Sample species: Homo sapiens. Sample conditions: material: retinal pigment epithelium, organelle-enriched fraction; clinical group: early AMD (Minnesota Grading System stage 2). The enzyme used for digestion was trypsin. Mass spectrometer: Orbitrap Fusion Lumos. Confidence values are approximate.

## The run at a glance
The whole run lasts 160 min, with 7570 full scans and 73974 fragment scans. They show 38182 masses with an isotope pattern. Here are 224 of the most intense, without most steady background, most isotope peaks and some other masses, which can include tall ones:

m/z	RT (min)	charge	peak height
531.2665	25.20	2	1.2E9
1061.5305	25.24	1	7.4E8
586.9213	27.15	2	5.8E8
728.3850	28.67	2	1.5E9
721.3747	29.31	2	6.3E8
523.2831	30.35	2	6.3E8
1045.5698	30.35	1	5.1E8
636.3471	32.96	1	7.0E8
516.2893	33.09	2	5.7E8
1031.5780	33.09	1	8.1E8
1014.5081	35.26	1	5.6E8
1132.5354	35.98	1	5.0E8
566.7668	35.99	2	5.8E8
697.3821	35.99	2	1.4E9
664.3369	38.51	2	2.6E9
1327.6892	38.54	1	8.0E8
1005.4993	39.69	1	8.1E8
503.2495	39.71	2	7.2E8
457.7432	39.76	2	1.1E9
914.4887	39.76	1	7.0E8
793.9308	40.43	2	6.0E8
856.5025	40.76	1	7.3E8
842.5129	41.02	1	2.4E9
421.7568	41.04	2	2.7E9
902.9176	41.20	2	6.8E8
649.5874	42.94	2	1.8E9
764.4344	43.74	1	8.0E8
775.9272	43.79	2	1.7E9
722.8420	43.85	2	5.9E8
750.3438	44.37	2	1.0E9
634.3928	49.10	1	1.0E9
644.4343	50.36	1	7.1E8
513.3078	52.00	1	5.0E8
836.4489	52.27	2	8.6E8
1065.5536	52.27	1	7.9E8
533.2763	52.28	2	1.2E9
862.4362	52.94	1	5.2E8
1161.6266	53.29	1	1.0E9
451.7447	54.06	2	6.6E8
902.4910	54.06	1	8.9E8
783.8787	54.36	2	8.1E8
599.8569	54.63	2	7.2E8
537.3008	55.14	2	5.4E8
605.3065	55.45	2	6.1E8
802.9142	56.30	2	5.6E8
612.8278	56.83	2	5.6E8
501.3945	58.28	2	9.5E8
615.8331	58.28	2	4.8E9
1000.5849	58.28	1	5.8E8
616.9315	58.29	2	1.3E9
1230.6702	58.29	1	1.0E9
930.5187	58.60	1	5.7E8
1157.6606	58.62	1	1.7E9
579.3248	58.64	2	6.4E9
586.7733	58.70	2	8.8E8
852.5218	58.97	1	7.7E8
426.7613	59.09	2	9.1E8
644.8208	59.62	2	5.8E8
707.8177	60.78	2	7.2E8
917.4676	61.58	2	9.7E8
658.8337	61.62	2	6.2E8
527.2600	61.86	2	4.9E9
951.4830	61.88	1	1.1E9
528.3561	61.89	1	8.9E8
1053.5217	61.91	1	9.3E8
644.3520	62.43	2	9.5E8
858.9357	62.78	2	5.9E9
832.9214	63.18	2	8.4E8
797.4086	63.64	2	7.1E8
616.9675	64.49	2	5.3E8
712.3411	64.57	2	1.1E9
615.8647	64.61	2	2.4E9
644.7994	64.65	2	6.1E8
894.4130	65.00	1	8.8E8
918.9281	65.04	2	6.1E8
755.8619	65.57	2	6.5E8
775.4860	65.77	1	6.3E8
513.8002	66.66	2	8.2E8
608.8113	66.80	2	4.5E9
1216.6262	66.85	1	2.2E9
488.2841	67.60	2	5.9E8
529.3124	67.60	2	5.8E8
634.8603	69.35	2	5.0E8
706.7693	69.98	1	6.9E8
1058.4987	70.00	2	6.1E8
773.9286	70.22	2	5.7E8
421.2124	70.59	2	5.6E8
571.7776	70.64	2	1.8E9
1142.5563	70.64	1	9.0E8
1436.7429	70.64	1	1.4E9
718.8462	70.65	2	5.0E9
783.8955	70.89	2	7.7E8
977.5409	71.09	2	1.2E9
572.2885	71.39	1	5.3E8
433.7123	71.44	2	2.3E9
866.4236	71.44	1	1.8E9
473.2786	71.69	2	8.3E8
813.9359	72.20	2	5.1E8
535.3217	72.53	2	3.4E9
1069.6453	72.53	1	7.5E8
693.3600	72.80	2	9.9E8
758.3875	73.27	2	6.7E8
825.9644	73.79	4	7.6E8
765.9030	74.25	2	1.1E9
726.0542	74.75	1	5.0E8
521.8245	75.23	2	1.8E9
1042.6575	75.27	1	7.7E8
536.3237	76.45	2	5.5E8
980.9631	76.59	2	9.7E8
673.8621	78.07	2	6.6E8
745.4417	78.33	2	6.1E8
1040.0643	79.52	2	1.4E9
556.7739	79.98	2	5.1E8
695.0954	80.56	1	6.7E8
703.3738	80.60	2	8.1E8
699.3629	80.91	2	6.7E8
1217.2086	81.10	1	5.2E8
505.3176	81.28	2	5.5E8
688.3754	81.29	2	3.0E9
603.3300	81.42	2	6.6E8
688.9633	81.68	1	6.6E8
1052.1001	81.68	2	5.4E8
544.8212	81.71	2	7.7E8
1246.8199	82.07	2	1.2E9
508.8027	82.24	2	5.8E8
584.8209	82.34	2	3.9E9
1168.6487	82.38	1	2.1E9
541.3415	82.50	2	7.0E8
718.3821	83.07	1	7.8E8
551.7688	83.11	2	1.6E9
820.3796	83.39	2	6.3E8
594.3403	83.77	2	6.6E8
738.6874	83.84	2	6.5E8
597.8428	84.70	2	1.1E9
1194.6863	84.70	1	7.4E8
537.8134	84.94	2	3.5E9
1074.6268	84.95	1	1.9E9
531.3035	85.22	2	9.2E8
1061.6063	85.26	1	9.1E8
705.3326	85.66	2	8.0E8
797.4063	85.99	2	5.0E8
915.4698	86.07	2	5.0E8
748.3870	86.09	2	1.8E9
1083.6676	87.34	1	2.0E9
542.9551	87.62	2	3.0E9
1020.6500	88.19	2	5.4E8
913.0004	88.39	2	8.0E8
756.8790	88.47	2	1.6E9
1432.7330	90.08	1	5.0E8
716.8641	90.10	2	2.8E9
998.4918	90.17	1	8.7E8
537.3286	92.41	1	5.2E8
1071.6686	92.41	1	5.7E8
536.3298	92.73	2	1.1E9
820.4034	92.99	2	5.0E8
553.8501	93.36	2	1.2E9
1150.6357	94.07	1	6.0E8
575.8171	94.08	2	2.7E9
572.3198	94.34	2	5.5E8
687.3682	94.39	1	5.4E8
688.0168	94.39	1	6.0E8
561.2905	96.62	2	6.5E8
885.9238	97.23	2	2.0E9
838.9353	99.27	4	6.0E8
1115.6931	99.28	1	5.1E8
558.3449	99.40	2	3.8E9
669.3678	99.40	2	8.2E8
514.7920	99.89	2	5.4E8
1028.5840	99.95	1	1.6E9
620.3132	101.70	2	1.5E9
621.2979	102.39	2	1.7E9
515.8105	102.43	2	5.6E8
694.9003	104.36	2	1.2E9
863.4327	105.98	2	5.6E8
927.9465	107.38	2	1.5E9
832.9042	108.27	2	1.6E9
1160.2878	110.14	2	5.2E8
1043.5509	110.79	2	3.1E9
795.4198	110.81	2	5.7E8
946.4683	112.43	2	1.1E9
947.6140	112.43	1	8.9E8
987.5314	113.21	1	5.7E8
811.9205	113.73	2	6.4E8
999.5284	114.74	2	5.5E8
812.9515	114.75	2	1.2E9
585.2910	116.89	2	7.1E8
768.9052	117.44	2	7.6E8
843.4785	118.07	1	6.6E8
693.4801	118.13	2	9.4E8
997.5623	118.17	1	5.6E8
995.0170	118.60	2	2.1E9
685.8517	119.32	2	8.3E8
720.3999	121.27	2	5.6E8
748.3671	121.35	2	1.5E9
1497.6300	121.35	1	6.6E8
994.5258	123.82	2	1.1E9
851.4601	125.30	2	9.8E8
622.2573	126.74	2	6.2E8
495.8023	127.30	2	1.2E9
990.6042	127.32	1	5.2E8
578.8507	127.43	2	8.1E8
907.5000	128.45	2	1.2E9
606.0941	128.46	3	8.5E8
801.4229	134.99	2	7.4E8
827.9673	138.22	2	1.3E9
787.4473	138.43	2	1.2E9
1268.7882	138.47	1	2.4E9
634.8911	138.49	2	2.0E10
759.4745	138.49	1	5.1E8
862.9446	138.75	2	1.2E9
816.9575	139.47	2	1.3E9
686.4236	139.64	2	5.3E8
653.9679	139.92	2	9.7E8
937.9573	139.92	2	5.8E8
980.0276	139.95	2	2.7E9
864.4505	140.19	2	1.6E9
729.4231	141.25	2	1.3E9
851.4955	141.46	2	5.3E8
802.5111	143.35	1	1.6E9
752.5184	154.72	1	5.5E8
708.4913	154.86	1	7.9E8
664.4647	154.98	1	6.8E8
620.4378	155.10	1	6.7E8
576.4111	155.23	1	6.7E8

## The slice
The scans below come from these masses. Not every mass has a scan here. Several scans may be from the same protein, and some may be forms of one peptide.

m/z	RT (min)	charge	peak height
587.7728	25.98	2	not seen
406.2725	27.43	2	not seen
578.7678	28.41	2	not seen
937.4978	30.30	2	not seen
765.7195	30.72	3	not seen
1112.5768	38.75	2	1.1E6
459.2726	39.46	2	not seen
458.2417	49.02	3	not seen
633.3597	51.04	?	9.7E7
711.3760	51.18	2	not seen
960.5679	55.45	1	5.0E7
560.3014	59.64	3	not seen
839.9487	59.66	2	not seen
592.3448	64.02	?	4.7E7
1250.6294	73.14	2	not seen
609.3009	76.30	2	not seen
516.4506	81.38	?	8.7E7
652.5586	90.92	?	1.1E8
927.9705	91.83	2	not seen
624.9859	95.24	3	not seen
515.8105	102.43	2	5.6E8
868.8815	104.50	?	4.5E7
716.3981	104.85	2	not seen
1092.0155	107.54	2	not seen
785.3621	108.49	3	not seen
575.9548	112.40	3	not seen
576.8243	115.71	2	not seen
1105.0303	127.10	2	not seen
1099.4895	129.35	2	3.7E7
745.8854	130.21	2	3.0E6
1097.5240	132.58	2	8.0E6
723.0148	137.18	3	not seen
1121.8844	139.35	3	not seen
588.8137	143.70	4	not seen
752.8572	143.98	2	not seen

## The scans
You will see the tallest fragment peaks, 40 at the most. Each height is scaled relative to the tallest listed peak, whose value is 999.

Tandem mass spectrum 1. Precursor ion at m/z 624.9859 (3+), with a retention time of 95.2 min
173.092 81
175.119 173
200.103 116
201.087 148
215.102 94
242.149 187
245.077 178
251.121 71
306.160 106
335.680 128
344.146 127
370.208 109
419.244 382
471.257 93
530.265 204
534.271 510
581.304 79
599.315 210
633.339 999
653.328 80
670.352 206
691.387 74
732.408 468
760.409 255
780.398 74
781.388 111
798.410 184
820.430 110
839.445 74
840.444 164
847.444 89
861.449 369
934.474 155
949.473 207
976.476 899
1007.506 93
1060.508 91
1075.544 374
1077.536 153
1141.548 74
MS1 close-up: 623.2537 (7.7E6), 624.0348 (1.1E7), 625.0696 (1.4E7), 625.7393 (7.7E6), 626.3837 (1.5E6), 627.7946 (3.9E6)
Candidates, best first:
* LQQTQAQVDEVVDIMR [99%]
Source protein: Vesicle-associated membrane protein 2 (VAMP2, P63027)
Peak annotations: 175.119 (y1); 306.160 (y2); 419.244 (y3); 534.271 (y4); 633.339 (y5); 732.408 (y6); 861.449 (y7); 976.476 (y8); 1075.544 (y9); 242.149 (b2); 370.208 (b3); 471.257 (b4); 599.315 (b5); 670.352 (b6); 798.410 (b7); 1141.548 (b10); 581.304 (b5-H2O); 653.328 (b6-NH3); 780.398 (b7-H2O); 781.388 (b7-NH3); 200.103 (int(QA)); 215.102 (int(VD)); 245.077 (int(DE)); 344.146 (int(VDE))

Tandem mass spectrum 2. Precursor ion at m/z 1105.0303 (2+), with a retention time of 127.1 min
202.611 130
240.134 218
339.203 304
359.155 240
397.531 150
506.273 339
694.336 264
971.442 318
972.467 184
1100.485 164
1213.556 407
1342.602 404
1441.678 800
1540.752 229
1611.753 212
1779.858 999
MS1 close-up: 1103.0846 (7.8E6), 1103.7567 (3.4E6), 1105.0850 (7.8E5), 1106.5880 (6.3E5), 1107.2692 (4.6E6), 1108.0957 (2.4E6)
Candidates, best first:
* TEQAPAAVVELENYGMPFSR [99%]
Source protein: Succinate dehydrogenase [ubiquinone] flavoprotein subunit, mitochondrial (SDHA, P31040)
Peak annotations: 506.273 (y4); 694.336 (y6); 971.442 (y8); 1100.485 (y9); 1213.556 (y10); 1342.602 (y11); 1441.678 (y12); 1540.752 (y13); 1779.858 (y16); 359.155 (b3); 240.134 (int(APA)); 339.203 (int(PAAV))

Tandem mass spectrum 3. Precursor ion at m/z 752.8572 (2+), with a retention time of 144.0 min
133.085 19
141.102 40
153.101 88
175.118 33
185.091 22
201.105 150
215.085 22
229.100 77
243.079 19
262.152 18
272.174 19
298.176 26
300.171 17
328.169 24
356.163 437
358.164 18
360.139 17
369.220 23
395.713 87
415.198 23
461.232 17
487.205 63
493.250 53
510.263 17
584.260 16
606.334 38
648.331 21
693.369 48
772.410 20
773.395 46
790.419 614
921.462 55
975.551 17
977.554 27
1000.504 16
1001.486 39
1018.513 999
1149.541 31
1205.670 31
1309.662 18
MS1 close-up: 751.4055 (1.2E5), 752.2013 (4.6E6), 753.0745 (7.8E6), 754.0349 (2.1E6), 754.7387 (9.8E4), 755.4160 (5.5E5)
Candidates, best first:
* C(pyrocam)VLMPMPSLGFNR [75%]
Source protein: Protein YIPF4 (YIPF4, Q9BSR8), if the peptide is right
Peak annotations: 175.118 (y1); 493.250 (y4); 606.334 (y5); 693.369 (y6); 790.419 (y7); 395.713 (y7++); 921.462 (y8); 461.232 (y8++); 1018.513 (y9); 243.079 (b2); 356.163 (b3); 487.205 (b4); 584.260 (b5); 772.410 (y7-H2O); 773.395 (y7-NH3); 1000.504 (y9-H2O); 1001.486 (y9-NH3); 215.085 (a2); 328.169 (a3); 185.091 (int(PS)); 201.105 (int(MP-CO)); 229.100 (int(MP)); 298.176 (int(PSL)); 360.139 (int(MPM))

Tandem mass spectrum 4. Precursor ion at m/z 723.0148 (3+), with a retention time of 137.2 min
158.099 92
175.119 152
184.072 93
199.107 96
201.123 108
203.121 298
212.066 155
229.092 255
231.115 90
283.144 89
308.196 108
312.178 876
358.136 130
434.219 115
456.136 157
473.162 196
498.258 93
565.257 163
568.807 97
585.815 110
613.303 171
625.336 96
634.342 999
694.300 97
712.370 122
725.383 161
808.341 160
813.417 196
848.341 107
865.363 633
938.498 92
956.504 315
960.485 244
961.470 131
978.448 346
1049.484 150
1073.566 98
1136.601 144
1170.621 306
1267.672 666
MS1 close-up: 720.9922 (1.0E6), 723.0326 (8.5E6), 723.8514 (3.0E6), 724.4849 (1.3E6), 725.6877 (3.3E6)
Candidates, best first:
* MVPTIN(deam)AINYALGNEMVC(cam)R [55%]
* MVPTINAIN(deam)YALGNEMVC(cam)R [40%]
Same sequence; the site is what is uncertain.
Source protein: RPE-retinal G protein-coupled receptor (RGR, P47804)
Peak annotations (first sequence): 175.119 (y1); 434.219 (y3); 565.257 (y4); 694.300 (y5); 808.341 (y6); 865.363 (y7); 978.448 (y8); 1049.484 (y9); 231.115 (b2); 848.341 (y7-NH3); 203.121 (a2); 498.258 (int(PTIN(deam)A))

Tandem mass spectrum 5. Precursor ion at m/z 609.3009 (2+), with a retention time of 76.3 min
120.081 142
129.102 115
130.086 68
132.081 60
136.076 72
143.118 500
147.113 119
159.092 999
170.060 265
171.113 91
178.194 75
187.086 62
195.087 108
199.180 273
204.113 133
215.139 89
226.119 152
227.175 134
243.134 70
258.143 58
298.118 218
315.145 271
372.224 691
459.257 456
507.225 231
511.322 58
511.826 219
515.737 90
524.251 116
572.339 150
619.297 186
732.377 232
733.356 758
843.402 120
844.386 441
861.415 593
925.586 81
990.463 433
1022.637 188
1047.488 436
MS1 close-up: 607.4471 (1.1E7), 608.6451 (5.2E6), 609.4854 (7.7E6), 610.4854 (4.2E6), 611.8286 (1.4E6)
Candidates, best first:
* GIWQ(deam)C(cam)LSPQK [98%]
Source protein: RPE-retinal G protein-coupled receptor (RGR, P47804)
Peak annotations: 147.113 (y1); 372.224 (y3); 459.257 (y4); 572.339 (y5); 732.377 (y6); 861.415 (y7); 1047.488 (y8); 524.251 (y8++); 171.113 (b2); 129.102 (y1-H2O); 130.086 (y1-NH3); 258.143 (y2-NH3); 843.402 (y7-H2O); 844.386 (y7-NH3); 515.737 (y8-NH3++); 143.118 (a2); 226.119 (int(PQ)); 159.092 (W immonium)

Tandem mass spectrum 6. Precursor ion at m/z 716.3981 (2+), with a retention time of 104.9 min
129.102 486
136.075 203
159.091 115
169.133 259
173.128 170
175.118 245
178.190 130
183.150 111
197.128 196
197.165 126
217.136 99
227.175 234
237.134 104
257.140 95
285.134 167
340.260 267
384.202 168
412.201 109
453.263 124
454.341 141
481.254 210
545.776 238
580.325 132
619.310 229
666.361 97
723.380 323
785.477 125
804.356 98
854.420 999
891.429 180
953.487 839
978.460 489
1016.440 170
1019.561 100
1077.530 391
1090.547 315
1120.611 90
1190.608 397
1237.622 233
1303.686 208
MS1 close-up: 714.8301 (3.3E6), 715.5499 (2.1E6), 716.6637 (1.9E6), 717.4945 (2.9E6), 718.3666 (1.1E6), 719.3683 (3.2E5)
Candidates, best first:
* KLLVSGWWGMVR [99%]
Source protein: Delta(14)-sterol reductase TM7SF2 (TM7SF2, O76062)
Peak annotations: 175.118 (y1); 891.429 (y7); 978.460 (y8); 1077.530 (y9); 1190.608 (y10); 1303.686 (y11); 454.341 (b4); 159.091 (W immonium)

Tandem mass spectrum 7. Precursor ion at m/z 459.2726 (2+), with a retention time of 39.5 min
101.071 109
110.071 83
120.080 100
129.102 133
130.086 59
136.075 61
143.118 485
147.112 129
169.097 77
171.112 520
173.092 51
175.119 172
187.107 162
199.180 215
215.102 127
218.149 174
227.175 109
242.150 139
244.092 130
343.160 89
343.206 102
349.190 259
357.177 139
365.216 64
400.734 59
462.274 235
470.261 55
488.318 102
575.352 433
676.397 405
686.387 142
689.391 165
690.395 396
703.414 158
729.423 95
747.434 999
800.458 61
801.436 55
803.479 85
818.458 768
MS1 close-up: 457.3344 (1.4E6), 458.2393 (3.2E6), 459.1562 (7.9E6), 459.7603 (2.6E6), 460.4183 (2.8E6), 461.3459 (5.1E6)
Candidates, best first:
* VAATSSLLR [99%]
Source protein: RPE-retinal G protein-coupled receptor (RGR, P47804)
Peak annotations: 175.119 (y1); 488.318 (y4); 575.352 (y5); 676.397 (y6); 747.434 (y7); 171.112 (b2); 242.150 (b3); 729.423 (y7-H2O); 365.216 (y7-H2O++); 800.458 (y8-H2O); 400.734 (y8-H2O++); 143.118 (a2); 173.092 (int(AT)); 199.180 (int(LL-CO)); 227.175 (int(LL))

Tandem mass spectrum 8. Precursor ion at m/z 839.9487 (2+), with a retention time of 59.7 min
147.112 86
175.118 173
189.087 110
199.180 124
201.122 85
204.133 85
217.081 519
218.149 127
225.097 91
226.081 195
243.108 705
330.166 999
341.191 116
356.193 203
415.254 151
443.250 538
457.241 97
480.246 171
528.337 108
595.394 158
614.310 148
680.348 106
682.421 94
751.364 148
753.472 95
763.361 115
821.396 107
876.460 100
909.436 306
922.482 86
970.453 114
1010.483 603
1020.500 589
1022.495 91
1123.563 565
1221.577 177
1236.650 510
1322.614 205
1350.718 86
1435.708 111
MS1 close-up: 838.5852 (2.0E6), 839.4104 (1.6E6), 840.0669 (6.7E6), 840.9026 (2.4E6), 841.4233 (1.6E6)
Candidates, best first:
* SELIILTASHC(cam)LHGK [99%]
Source protein: Lanosterol 14-alpha demethylase (CYP51A1, Q16850)
Peak annotations: 147.112 (y1); 204.133 (y2); 341.191 (y3); 614.310 (y5); 751.364 (y6); 909.436 (y8); 1010.483 (y9); 1123.563 (y10); 1236.650 (y11); 217.081 (b2); 330.166 (b3); 443.250 (b4); 189.087 (a2); 415.254 (a4); 225.097 (int(SH))

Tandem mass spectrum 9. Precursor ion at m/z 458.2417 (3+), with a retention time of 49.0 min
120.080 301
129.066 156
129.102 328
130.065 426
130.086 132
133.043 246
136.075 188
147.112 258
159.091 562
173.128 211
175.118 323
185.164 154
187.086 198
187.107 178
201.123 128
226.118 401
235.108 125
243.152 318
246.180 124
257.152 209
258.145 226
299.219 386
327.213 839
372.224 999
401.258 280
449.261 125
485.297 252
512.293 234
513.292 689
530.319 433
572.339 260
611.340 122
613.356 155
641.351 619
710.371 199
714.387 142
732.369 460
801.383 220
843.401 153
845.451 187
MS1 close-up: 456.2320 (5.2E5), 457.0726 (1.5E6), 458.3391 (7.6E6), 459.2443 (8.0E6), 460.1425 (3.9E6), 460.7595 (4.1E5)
Compared with scan 5, this peptide measures about 155.12 Da heavier. The peaks in common include that scan's y1, y3, y5 and y6.
Candidates, best first:
* RGIWQC(cam)LSPQK [99%]
Source protein: RPE-retinal G protein-coupled receptor (RGR, P47804)
Peak annotations: 147.112 (y1); 372.224 (y3); 572.339 (y5); 732.369 (y6); 327.213 (b3); 513.292 (b4); 257.152 (b4++); 641.351 (b5); 801.383 (b6); 129.102 (y1-H2O); 130.086 (y1-NH3); 258.145 (y2-NH3); 843.401 (y7-NH3); 299.219 (a3); 485.297 (a4); 613.356 (a5); 173.128 (int(LS-CO)); 201.123 (int(LS)); 226.118 (int(PQ)); 133.043 (C(cam) immonium); 159.091 (W immonium)

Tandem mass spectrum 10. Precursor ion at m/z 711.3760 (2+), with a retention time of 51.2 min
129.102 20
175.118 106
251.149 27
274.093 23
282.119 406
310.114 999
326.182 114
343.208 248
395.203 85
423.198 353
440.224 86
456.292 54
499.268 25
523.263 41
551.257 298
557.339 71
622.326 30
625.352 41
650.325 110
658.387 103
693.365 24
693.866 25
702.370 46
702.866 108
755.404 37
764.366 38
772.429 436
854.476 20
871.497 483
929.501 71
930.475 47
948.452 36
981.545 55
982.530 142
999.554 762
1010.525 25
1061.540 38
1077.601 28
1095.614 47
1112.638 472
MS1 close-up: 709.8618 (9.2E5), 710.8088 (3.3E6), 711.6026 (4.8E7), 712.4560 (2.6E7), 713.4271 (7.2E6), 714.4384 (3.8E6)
Candidates, best first:
* (fo)-SGHLQVNTTLPAR [75%]
* S(fo)GHLQVNTTLPAR [10%]
Same sequence; the site is what is uncertain.
Source protein: RPE-retinal G protein-coupled receptor (RGR, P47804)
Peak annotations (first sequence): 175.118 (y1); 343.208 (y3); 456.292 (y4); 557.339 (y5); 658.387 (y6); 772.429 (y7); 871.497 (y8); 999.554 (y9); 1112.638 (y10); 625.352 (y11++); 310.114 (b3); 423.198 (b4); 551.257 (b5); 650.325 (b6); 764.366 (b7); 326.182 (y3-NH3); 755.404 (y7-NH3); 854.476 (y8-NH3); 981.545 (y9-H2O); 982.530 (y9-NH3); 1095.614 (y10-NH3); 948.452 (b9-H2O); 1061.540 (b10-H2O); 282.119 (a3); 395.203 (a4); 523.263 (a5); 622.326 (a6); 702.370 (prec-H2O++); 702.866 (prec-NH3++); 251.149 (int(HL))

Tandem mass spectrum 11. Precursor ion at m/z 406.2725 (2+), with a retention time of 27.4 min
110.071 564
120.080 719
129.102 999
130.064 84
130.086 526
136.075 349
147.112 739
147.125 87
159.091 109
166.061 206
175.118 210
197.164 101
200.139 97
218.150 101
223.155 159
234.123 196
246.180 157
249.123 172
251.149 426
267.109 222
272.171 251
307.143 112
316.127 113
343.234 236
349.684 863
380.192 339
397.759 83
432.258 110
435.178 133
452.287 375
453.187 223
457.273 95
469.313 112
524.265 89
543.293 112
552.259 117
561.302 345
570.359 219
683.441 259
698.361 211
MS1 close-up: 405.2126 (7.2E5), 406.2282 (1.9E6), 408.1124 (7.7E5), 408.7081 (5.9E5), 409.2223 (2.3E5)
Candidates, best first:
* KLLNPVK [95%]
Source protein: Actin-associated protein FAM107A (FAM107A, O95990) (or a close relative)
Peak annotations: 147.112 (y1); 246.180 (y2); 343.234 (y3); 457.273 (y4); 570.359 (y5); 683.441 (y6); 469.313 (b4); 129.102 (y1-H2O); 130.086 (y1-NH3); 452.287 (b4-NH3); 397.759 (prec-NH3++)

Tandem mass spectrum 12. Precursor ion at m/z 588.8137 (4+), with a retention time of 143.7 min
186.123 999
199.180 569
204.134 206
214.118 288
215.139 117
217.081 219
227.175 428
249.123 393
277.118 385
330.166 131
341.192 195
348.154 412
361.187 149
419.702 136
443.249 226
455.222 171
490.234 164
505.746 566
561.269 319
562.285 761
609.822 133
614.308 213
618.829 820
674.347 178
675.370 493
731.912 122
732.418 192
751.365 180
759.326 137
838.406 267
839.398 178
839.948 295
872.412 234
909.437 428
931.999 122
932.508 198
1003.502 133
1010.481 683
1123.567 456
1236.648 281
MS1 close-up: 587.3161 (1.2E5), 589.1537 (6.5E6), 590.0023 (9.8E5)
Against scan 8, the neutral mass is about 673.34 Da heavier. The peaks in common include scan 8's y2, y3, y5, y6, y8, y9, y10 and y11. Shifted by that mass: scan 8's b3 to 1003.502 (b9 here).
Candidates, best first:
* NVFEALSELIILTASHC(cam)LHGK [99%]
Source protein: Lanosterol 14-alpha demethylase (CYP51A1, Q16850)
Peak annotations: 204.134 (y2); 341.192 (y3); 614.308 (y5); 751.365 (y6); 838.406 (y7); 419.702 (y7++); 909.437 (y8); 455.222 (y8++); 1010.481 (y9); 505.746 (y9++); 1123.567 (y10); 562.285 (y10++); 1236.648 (y11); 618.829 (y11++); 675.370 (y12++); 731.912 (y13++); 839.948 (y15++); 214.118 (b2); 361.187 (b3); 490.234 (b4); 561.269 (b5); 674.347 (b6); 1003.502 (b9); 609.822 (y11-H2O++); 872.412 (b8-H2O); 186.123 (a2); 199.180 (int(LI-CO)); 215.139 (int(LT)); 217.081 (int(SE)); 227.175 (int(LI)); 249.123 (int(FE-CO)); 277.118 (int(FE)); 330.166 (int(LSE)); 348.154 (int(FEA)); 443.249 (int(LSEL)); 732.418 (y13++ isotope)

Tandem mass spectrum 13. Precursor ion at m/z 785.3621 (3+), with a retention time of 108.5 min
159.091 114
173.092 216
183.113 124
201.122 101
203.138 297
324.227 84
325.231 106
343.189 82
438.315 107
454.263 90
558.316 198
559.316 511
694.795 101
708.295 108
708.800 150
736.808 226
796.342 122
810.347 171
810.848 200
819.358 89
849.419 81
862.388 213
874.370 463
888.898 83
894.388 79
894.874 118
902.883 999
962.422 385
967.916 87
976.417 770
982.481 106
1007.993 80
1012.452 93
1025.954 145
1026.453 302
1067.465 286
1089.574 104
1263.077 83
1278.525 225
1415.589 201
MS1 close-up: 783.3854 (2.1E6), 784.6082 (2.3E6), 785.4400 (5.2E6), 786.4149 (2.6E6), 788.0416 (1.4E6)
Candidates, best first:
* RWPYGSDGC(cam)QAHGFQGFVTAL [99%]
Source protein: RPE-retinal G protein-coupled receptor (RGR, P47804)
Peak annotations: 203.138 (y2); 343.189 (b2); 862.388 (b7); 1278.525 (b11); 1415.589 (b12); 708.295 (b12++); 736.808 (b13++); 810.347 (b14++); 874.370 (b15++); 902.883 (b16++); 976.417 (b17++); 1025.954 (b18++); 894.388 (b16-NH3++); 967.916 (b17-NH3++); 1067.465 (b19-H2O++); 173.092 (int(TA)); 183.113 (int(VT-H2O)); 201.122 (int(VT)); 159.091 (W immonium); 708.800 (b12++ isotope); 810.848 (b14++ isotope); 1026.453 (b18++ isotope)

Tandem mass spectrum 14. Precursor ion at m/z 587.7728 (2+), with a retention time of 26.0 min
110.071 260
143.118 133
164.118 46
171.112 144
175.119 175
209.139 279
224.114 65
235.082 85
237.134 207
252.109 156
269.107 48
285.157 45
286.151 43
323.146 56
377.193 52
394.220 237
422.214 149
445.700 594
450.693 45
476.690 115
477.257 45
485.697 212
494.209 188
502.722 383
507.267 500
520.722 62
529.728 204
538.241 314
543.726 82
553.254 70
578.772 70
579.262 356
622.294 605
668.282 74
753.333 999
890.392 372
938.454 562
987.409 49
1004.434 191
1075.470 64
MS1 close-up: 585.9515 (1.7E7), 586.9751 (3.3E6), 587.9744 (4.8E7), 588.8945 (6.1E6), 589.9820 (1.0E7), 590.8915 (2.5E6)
Candidates, best first:
* VANHMDGFQR [99%]
Source protein: Phosphatidylinositol-3-phosphatase SAC1 (SACM1L, Q9NTJ5)
Peak annotations: 175.119 (y1); 507.267 (y4); 622.294 (y5); 753.333 (y6); 890.392 (y7); 445.700 (y7++); 1004.434 (y8); 502.722 (y8++); 1075.470 (y9); 538.241 (y9++); 171.112 (b2); 285.157 (b3); 422.214 (b4); 553.254 (b5); 668.282 (b6); 286.151 (y2-NH3); 987.409 (y8-NH3); 494.209 (y8-NH3++); 529.728 (y9-NH3++); 143.118 (a2); 394.220 (a4); 578.772 (prec-H2O++); 579.262 (prec-NH3++); 224.114 (int(NH-CO)); 252.109 (int(NH)); 269.107 (int(HM)); 323.146 (int(ANH)); 110.071 (H immonium)

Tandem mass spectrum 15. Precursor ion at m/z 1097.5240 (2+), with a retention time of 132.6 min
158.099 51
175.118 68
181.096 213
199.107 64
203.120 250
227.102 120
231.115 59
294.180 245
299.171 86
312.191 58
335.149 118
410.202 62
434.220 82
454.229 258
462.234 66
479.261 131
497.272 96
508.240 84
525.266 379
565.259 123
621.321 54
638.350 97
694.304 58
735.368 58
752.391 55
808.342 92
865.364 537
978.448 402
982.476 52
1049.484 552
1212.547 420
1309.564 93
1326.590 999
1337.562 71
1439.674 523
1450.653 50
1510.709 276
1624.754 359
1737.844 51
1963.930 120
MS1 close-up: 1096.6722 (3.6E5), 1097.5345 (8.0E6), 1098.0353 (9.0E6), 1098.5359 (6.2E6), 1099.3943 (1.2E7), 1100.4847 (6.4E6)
Candidates, best first:
* MVPT(fo)INAINYALGNEMVC(cam)R [85%]
Source protein: RPE-retinal G protein-coupled receptor (RGR, P47804)
Peak annotations: 175.118 (y1); 335.149 (y2); 434.220 (y3); 565.259 (y4); 694.304 (y5); 808.342 (y6); 865.364 (y7); 978.448 (y8); 1049.484 (y9); 1212.547 (y10); 1326.590 (y11); 1439.674 (y12); 1510.709 (y13); 1624.754 (y14); 1737.844 (y15); 1963.930 (y17); 982.476 (y17++); 231.115 (b2); 1309.564 (y11-NH3); 203.120 (a2); 199.107 (int(PT(fo)-CO)); 227.102 (int(PT(fo))); 299.171 (int(INA)); 454.229 (int(PT(fo)IN)); 462.234 (int(AINY)); 525.266 (int(PT(fo)INA)); 638.350 (int(PT(fo)INAI))

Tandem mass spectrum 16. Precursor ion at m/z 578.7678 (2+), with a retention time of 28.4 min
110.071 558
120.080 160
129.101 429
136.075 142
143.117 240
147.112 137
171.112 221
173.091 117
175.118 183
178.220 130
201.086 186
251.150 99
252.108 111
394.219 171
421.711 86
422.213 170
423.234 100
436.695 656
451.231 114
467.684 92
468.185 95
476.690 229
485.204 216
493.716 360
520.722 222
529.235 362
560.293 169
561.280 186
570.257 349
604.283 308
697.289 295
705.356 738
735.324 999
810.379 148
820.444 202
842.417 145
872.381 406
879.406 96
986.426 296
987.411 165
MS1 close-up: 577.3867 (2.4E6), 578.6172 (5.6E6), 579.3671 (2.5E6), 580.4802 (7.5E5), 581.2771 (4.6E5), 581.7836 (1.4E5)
Against scan 14, this peptide measures about 18.01 Da lighter. Recurring here: that scan's b2, b4 and y1. Shifted by that mass, divided by the ion's charge: that scan's y5 to 604.283, y6 to 735.324, y7 to 872.381, y7++ to 436.695, y8 to 986.426.
Candidates, best first:
* VANHMD(-h2o)GFQR [85%]
Source protein: Phosphatidylinositol-3-phosphatase SAC1 (SACM1L, Q9NTJ5)
Peak annotations: 175.118 (y1); 604.283 (y5); 735.324 (y6); 872.381 (y7); 436.695 (y7++); 986.426 (y8); 493.716 (y8++); 529.235 (y9++); 171.112 (b2); 422.213 (b4); 485.204 (y8-NH3++); 520.722 (y9-NH3++); 143.117 (a2); 394.219 (a4); 570.257 (prec-NH3++); 252.108 (int(NH)); 110.071 (H immonium); 120.080 (F immonium)

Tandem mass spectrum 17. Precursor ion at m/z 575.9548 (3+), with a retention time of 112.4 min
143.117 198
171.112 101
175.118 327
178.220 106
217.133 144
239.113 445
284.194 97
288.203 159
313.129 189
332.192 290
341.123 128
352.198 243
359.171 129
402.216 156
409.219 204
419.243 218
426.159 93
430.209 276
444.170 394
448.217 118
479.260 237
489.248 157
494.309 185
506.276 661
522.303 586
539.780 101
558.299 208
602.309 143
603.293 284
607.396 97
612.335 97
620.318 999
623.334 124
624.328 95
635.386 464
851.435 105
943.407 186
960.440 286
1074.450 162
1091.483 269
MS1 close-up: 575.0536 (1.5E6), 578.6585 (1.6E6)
Candidates, best first:
* THLGLIMD(-h2o)GWNSMIR [85%]
Source protein: Phosphatidylinositol-3-phosphatase SAC1 (SACM1L, Q9NTJ5)
Peak annotations: 175.118 (y1); 288.203 (y2); 419.243 (y3); 506.276 (y4); 620.318 (y5); 960.440 (y8); 1091.483 (y9); 239.113 (b2); 352.198 (b3); 409.219 (b4); 522.303 (b5); 635.386 (b6); 402.216 (y3-NH3); 489.248 (y4-NH3); 602.309 (y5-H2O); 603.293 (y5-NH3); 943.407 (y8-NH3); 1074.450 (y9-NH3); 494.309 (a5); 607.396 (a6); 143.117 (int(LG-CO)); 171.112 (int(LG)); 341.123 (int(D(-h2o)GW))

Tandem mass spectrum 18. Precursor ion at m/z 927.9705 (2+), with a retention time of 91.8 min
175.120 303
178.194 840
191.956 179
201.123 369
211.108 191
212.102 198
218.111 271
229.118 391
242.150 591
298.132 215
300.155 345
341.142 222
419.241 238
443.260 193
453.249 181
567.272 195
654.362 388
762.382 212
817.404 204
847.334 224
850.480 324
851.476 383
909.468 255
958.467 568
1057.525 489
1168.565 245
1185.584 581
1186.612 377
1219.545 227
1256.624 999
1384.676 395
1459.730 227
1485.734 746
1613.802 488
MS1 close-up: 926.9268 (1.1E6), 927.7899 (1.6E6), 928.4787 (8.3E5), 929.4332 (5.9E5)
Candidates, best first:
* LQQTQAQVDEVVD(-h2o)IMR [45%]
* LQQTQAQVD(-h2o)EVVDIMR [35%]
* LQQTQAQVDE(-h2o)VVDIMR [5%]
Same sequence; the site is what is uncertain.
Source protein: Vesicle-associated membrane protein 2 (VAMP2, P63027)
Peak annotations (first sequence): 175.120 (y1); 419.241 (y3); 958.467 (y8); 1057.525 (y9); 1185.584 (y10); 1256.624 (y11); 1384.676 (y12); 1485.734 (y13); 1613.802 (y14); 242.150 (b2); 1168.565 (y10-NH3); 453.249 (b4-H2O); 201.123 (int(EV-CO)); 211.108 (int(D(-h2o)I)); 229.118 (int(EV))

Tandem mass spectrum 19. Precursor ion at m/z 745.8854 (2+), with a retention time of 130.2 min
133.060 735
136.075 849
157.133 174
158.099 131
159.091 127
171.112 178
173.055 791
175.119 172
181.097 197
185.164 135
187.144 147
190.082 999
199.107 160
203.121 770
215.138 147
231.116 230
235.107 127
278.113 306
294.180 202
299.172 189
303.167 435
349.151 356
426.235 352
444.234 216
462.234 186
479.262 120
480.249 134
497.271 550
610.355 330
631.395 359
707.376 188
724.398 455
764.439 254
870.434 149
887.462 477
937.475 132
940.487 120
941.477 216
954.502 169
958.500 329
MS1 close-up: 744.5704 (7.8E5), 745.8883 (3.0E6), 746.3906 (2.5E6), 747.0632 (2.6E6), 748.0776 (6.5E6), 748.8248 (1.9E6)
Candidates, best first:
* MVPTINAINYALGN [85%]
Source protein: RPE-retinal G protein-coupled receptor (RGR, P47804)
Peak annotations: 133.060 (y1); 190.082 (y2); 303.167 (y3); 231.116 (b2); 954.502 (b9); 173.055 (y2-NH3); 937.475 (b9-NH3); 203.121 (a2); 171.112 (int(LG)); 181.097 (int(PT-H2O)); 187.144 (int(TI-CO)); 199.107 (int(PT)); 215.138 (int(TI)); 235.107 (int(YA)); 278.113 (int(NY)); 299.172 (int(INA)); 349.151 (int(NYA)); 426.235 (int(PTIN)); 462.234 (int(AINY)); 497.271 (int(PTINA)); 610.355 (int(PTINAI)); 136.075 (Y immonium)

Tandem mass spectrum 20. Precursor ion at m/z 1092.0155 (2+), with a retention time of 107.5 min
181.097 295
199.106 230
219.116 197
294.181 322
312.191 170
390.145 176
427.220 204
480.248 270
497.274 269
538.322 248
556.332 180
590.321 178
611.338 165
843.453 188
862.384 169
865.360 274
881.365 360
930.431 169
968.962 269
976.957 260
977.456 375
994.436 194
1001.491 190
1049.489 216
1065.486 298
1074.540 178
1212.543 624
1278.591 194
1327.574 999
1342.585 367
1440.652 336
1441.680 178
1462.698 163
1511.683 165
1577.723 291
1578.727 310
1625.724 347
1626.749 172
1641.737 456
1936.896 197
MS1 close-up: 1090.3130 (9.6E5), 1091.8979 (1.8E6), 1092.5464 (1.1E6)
Relative to scan 15, this peptide measures about 11.02 Da lighter. The peaks in common include that scan's y7, y9 and y10.
Candidates, best first:
* M(ox)VPTINAIN(deam)YALGNEMVC(cam)R [85%]
Source protein: RPE-retinal G protein-coupled receptor (RGR, P47804)
Peak annotations: 865.360 (y7); 1049.489 (y9); 1212.543 (y10); 1327.574 (y11); 1440.652 (y12); 1511.683 (y13); 1625.724 (y14); 1936.896 (y17); 968.962 (y17++); 219.116 (a2); 294.181 (int(PTI-H2O)); 312.191 (int(PTI))

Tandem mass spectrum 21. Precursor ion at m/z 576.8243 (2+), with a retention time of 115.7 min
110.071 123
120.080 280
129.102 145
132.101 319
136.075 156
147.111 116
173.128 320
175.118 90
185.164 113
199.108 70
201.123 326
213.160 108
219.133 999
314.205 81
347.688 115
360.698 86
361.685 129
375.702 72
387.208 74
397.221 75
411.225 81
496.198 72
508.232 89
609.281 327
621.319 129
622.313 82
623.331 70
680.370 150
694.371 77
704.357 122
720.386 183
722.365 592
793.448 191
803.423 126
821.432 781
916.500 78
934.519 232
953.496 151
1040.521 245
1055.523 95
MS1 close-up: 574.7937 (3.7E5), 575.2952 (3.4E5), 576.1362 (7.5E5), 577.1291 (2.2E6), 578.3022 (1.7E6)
Candidates, best first:
* TPC(cam)HLLVLSL [99%]
Source protein: RPE-retinal G protein-coupled receptor (RGR, P47804)
Peak annotations: 132.101 (y1); 219.133 (y2); 199.108 (b2); 496.198 (b4); 609.281 (b5); 722.365 (b6); 361.685 (b6++); 821.432 (b7); 411.225 (b7++); 934.519 (b8); 201.123 (y2-H2O); 314.205 (y3-H2O); 704.357 (b6-H2O); 803.423 (b7-H2O); 916.500 (b8-H2O); 694.371 (a6); 185.164 (int(LV-CO)); 213.160 (int(LV)); 508.232 (int(PC(cam)HL)); 621.319 (int(PC(cam)HLL)); 720.386 (int(PC(cam)HLLV)); 110.071 (H immonium)

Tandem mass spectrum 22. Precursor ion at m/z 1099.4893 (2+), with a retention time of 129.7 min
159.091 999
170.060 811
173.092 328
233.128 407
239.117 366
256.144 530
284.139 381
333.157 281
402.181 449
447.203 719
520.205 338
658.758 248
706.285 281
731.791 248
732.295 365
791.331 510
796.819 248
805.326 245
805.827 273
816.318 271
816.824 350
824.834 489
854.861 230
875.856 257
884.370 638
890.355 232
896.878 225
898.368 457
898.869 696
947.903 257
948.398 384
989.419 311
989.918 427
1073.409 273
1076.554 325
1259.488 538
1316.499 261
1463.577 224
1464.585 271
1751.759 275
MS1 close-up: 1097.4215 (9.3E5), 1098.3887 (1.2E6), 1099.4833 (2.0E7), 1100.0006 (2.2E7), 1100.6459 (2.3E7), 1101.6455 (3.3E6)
Relative to scan 13, the neutral mass is about 156.10 Da lighter. Shifted by that mass, divided by the ion's charge: scan 13's b7 to 706.285 (b6 here), b12 to 1259.488 (b11 here), b13++ to 658.758 (b12++ here), b14++ to 732.295 (b13++ here), b16++ to 824.834 (b15++ here).
Candidates, best first:
* WPYGSDGC(cam)QAHGFQGFVTAL [99%]
Source protein: RPE-retinal G protein-coupled receptor (RGR, P47804)
Peak annotations: 1076.554 (y10); 284.139 (b2); 447.203 (b3); 706.285 (b6); 1259.488 (b11); 1316.499 (b12); 658.758 (b12++); 1463.577 (b13); 732.295 (b13++); 824.834 (b15++); 898.368 (b16++); 947.903 (b17++); 816.318 (b15-NH3++); 989.419 (b18-H2O++); 989.918 (b18-NH3++); 256.144 (a2); 173.092 (int(TA)); 333.157 (int(GFQ)); 520.205 (int(PYGSD)); 159.091 (W immonium); 816.824 (b15-NH3++ isotope); 898.869 (b16++ isotope); 948.398 (b17++ isotope); 1464.585 (b13 isotope)

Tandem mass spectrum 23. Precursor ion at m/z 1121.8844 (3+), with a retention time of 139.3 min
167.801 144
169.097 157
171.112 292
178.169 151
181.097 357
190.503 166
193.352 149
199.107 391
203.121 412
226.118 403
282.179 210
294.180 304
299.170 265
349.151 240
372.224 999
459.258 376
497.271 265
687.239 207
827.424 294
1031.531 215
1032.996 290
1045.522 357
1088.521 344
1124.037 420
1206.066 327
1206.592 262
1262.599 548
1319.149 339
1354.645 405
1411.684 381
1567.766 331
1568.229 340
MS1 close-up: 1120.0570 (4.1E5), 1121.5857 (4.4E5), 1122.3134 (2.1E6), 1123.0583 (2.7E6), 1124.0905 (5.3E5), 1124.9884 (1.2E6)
Candidates, best first:
* MVPTINAINYALGNEMVC(cam)RGIWQC(cam)LSPQK [90%]
Source protein: RPE-retinal G protein-coupled receptor (RGR, P47804)
Peak annotations: 372.224 (y3); 459.258 (y4); 1088.521 (y18++); 1124.037 (y19++); 1262.599 (y21++); 1319.149 (y22++); 1354.645 (y23++); 1411.684 (y24++); 203.121 (a2); 171.112 (int(LG)); 181.097 (int(PT-H2O)); 199.107 (int(PT)); 226.118 (int(PQ)); 299.170 (int(INA)); 349.151 (int(NYA)); 497.271 (int(PTINA))

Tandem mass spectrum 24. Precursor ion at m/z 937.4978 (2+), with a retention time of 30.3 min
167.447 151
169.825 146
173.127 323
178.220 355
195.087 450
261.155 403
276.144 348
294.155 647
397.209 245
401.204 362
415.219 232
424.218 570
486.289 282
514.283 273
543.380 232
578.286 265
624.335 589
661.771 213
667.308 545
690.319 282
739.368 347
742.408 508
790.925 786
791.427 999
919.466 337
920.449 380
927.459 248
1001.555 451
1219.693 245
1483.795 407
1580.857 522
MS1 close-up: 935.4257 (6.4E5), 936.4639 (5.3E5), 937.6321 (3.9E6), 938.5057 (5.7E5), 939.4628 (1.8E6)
Candidates, best first:
* HGVPPPC(cam)KPLASASISQK [90%]
Source protein: Tyrosine-protein phosphatase non-receptor type 23 (PTPN23, Q9H3S7)
Peak annotations: 791.427 (y8); 1001.555 (y10); 1483.795 (y14); 742.408 (y14++); 1580.857 (y15); 790.925 (y15++); 195.087 (b2); 294.155 (b3); 276.144 (b3-H2O)

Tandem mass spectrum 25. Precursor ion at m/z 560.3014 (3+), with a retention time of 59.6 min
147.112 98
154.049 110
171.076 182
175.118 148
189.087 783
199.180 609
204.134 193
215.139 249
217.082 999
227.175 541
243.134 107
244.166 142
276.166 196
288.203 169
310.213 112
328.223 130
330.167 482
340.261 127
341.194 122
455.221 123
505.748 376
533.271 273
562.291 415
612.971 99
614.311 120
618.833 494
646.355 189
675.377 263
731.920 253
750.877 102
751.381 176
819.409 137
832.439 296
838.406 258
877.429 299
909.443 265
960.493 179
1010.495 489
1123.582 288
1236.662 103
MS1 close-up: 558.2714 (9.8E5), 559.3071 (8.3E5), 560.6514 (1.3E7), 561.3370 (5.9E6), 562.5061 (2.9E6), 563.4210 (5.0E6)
Same neutral mass as scan 8, in a different charge state and at about the same time. Recurring here: scan 8's y2, y3, y5, y6, y8, y9, y10 and y11.
Candidates, best first:
* SELIILTASHC(cam)LHGK [99%]
Source protein: Lanosterol 14-alpha demethylase (CYP51A1, Q16850)
Peak annotations: 147.112 (y1); 204.134 (y2); 341.194 (y3); 614.311 (y5); 751.381 (y6); 838.406 (y7); 909.443 (y8); 455.221 (y8++); 1010.495 (y9); 505.748 (y9++); 1123.582 (y10); 562.291 (y10++); 1236.662 (y11); 618.833 (y11++); 675.377 (y12++); 731.920 (y13++); 217.082 (b2); 330.167 (b3); 189.087 (a2); 199.180 (int(LI-CO)); 215.139 (int(LT)); 227.175 (int(LI)); 243.134 (int(EL)); 310.213 (int(ILT-H2O)); 328.223 (int(ILT)); 340.261 (int(LII))

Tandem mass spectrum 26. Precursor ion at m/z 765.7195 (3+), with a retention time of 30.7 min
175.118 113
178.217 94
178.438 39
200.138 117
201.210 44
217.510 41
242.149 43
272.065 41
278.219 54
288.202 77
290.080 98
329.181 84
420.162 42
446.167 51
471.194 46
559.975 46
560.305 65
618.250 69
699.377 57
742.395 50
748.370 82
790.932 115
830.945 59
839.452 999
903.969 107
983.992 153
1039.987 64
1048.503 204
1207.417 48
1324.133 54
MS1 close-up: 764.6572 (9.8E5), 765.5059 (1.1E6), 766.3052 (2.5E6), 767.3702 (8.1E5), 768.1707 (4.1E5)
Candidates, best first:
* AKEC(cam)EPPSAGAAVTARPGQEIR [90%]
Source protein: Endoplasmic reticulum junction formation protein lunapark (LNPK, Q9C0E8)
Peak annotations: 175.118 (y1); 288.202 (y2); 699.377 (y6); 742.395 (y15++); 790.932 (y16++); 839.452 (y17++); 903.969 (y18++); 983.992 (y19++); 1048.503 (y20++); 200.138 (b2); 329.181 (b3); 618.250 (b5); 830.945 (y17-NH3++); 1039.987 (y20-NH3++); 471.194 (b4-H2O); 242.149 (int(AAV)); 290.080 (int(EC(cam)))

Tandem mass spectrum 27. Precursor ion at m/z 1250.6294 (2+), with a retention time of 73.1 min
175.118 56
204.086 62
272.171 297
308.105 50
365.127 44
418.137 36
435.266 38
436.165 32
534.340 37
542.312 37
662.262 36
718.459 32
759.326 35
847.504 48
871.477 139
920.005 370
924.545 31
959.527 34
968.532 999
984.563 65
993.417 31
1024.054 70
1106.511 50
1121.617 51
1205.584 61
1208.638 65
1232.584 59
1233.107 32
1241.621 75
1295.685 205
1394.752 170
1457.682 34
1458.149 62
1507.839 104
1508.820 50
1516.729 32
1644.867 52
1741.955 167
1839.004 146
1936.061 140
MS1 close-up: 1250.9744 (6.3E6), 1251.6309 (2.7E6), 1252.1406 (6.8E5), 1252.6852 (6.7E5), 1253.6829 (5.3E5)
Candidates, best first:
* FC(cam)GAEPPPHLVSSHHELAVLFR [99%]
Source protein: Membrane frizzled-related protein (MFRP, Q9BY79)
Peak annotations: 175.118 (y1); 435.266 (y3); 534.340 (y4); 718.459 (y6); 847.504 (y7); 984.563 (y8); 1121.617 (y9); 1208.638 (y10); 1295.685 (y11); 1394.752 (y12); 1507.839 (y13); 1644.867 (y14); 1741.955 (y15); 871.477 (y15++); 1839.004 (y16); 920.005 (y16++); 1936.061 (y17); 968.532 (y17++); 308.105 (b2); 365.127 (b3); 436.165 (b4); 662.262 (b6); 759.326 (b7); 993.417 (b9); 1106.511 (b10); 1205.584 (b11); 959.527 (y17-H2O++); 1024.054 (y18-H2O++); 1241.621 (prec-H2O++); 418.137 (int(C(cam)GAE)); 542.312 (int(PPPHL))

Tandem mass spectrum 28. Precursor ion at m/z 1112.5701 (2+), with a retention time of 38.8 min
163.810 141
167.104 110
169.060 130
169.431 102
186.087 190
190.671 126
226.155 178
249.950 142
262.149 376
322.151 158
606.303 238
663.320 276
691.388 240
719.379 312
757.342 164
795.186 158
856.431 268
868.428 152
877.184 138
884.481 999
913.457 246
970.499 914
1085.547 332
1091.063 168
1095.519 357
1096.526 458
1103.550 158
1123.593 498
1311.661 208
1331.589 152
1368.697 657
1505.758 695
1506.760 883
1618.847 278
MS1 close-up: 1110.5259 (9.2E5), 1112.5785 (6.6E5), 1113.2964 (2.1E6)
Candidates, best first:
* GQVPSHLHGSTPIHLGATAGMR [90%]
Source protein: Ectonucleoside triphosphate diphosphohydrolase 3 (ENTPD3, O75355)
Peak annotations: 663.320 (y7); 1123.593 (y11); 1368.697 (y14); 1505.758 (y15); 970.499 (y19++); 186.087 (b2); 606.303 (b6); 719.379 (b7); 856.431 (b8); 913.457 (b9); 1311.661 (b13); 1618.847 (b16); 169.060 (b2-NH3); 691.388 (a7); 1103.550 (prec-H2O++); 322.151 (int(PSH)); 1506.760 (y15 isotope)

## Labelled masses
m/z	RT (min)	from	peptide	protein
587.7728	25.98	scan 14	VANHMDGFQR	SACM1L
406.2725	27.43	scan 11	KLLNPVK	FAM107A (or a close relative)
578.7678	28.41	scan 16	VANHMD(-h2o)GFQR	SACM1L
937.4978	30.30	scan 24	HGVPPPC(cam)KPLASASISQK	PTPN23
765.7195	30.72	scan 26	AKEC(cam)EPPSAGAAVTARPGQEIR	LNPK
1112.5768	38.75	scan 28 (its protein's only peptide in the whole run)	GQVPSHLHGSTPIHLGATAGMR	ENTPD3 (rests on one peptide)
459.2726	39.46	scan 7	VAATSSLLR	RGR
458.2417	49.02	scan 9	RGIWQC(cam)LSPQK	RGR
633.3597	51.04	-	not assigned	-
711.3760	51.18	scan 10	(fo)-SGHLQVNTTLPAR (site uncertain)	RGR
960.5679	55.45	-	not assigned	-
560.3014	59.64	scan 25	SELIILTASHC(cam)LHGK	CYP51A1
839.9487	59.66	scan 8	SELIILTASHC(cam)LHGK	CYP51A1
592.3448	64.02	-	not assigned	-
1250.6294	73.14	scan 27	FC(cam)GAEPPPHLVSSHHELAVLFR	MFRP
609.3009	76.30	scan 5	GIWQ(deam)C(cam)LSPQK	RGR
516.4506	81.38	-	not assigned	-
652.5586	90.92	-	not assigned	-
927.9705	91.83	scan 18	LQQTQAQVDEVVD(-h2o)IMR (site uncertain)	VAMP2
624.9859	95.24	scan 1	LQQTQAQVDEVVDIMR	VAMP2
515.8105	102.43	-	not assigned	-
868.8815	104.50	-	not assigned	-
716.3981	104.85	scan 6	KLLVSGWWGMVR	TM7SF2
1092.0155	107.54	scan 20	M(ox)VPTINAIN(deam)YALGNEMVC(cam)R	RGR
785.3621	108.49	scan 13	RWPYGSDGC(cam)QAHGFQGFVTAL	RGR
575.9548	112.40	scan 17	THLGLIMD(-h2o)GWNSMIR	SACM1L
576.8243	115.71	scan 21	TPC(cam)HLLVLSL	RGR
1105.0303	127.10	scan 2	TEQAPAAVVELENYGMPFSR	SDHA
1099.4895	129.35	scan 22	WPYGSDGC(cam)QAHGFQGFVTAL	RGR
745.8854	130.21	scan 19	MVPTINAINYALGN	RGR
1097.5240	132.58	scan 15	MVPT(fo)INAINYALGNEMVC(cam)R	RGR
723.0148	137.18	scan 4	MVPTIN(deam)AINYALGNEMVC(cam)R (site uncertain)	RGR
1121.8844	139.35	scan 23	MVPTINAINYALGNEMVC(cam)RGIWQC(cam)LSPQK	RGR
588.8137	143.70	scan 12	NVFEALSELIILTASHC(cam)LHGK	CYP51A1
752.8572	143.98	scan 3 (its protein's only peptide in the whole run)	C(pyrocam)VLMPMPSLGFNR (uncertain)	YIPF4, if the peptide is right (rests on one peptide)

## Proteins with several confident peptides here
- Scans 4, 5, 7, 9, 10, 13, 15, 19, 20, 21, 22 and 23: 10 peptides of RPE-retinal G protein-coupled receptor (RGR, P47804). These scans cover residues 49-58, 71-100, 206-218 and 256-284 of its 291 residues.
- Scans 8, 12 and 25: 2 peptides of Lanosterol 14-alpha demethylase (CYP51A1, Q16850). These scans cover residues 199-219 of its 509 residues.
- Scans 14, 16 and 17: 2 peptides of Phosphatidylinositol-3-phosphatase SAC1 (SACM1L, Q9NTJ5). These scans cover residues 281-290 and 466-480 of its 587 residues.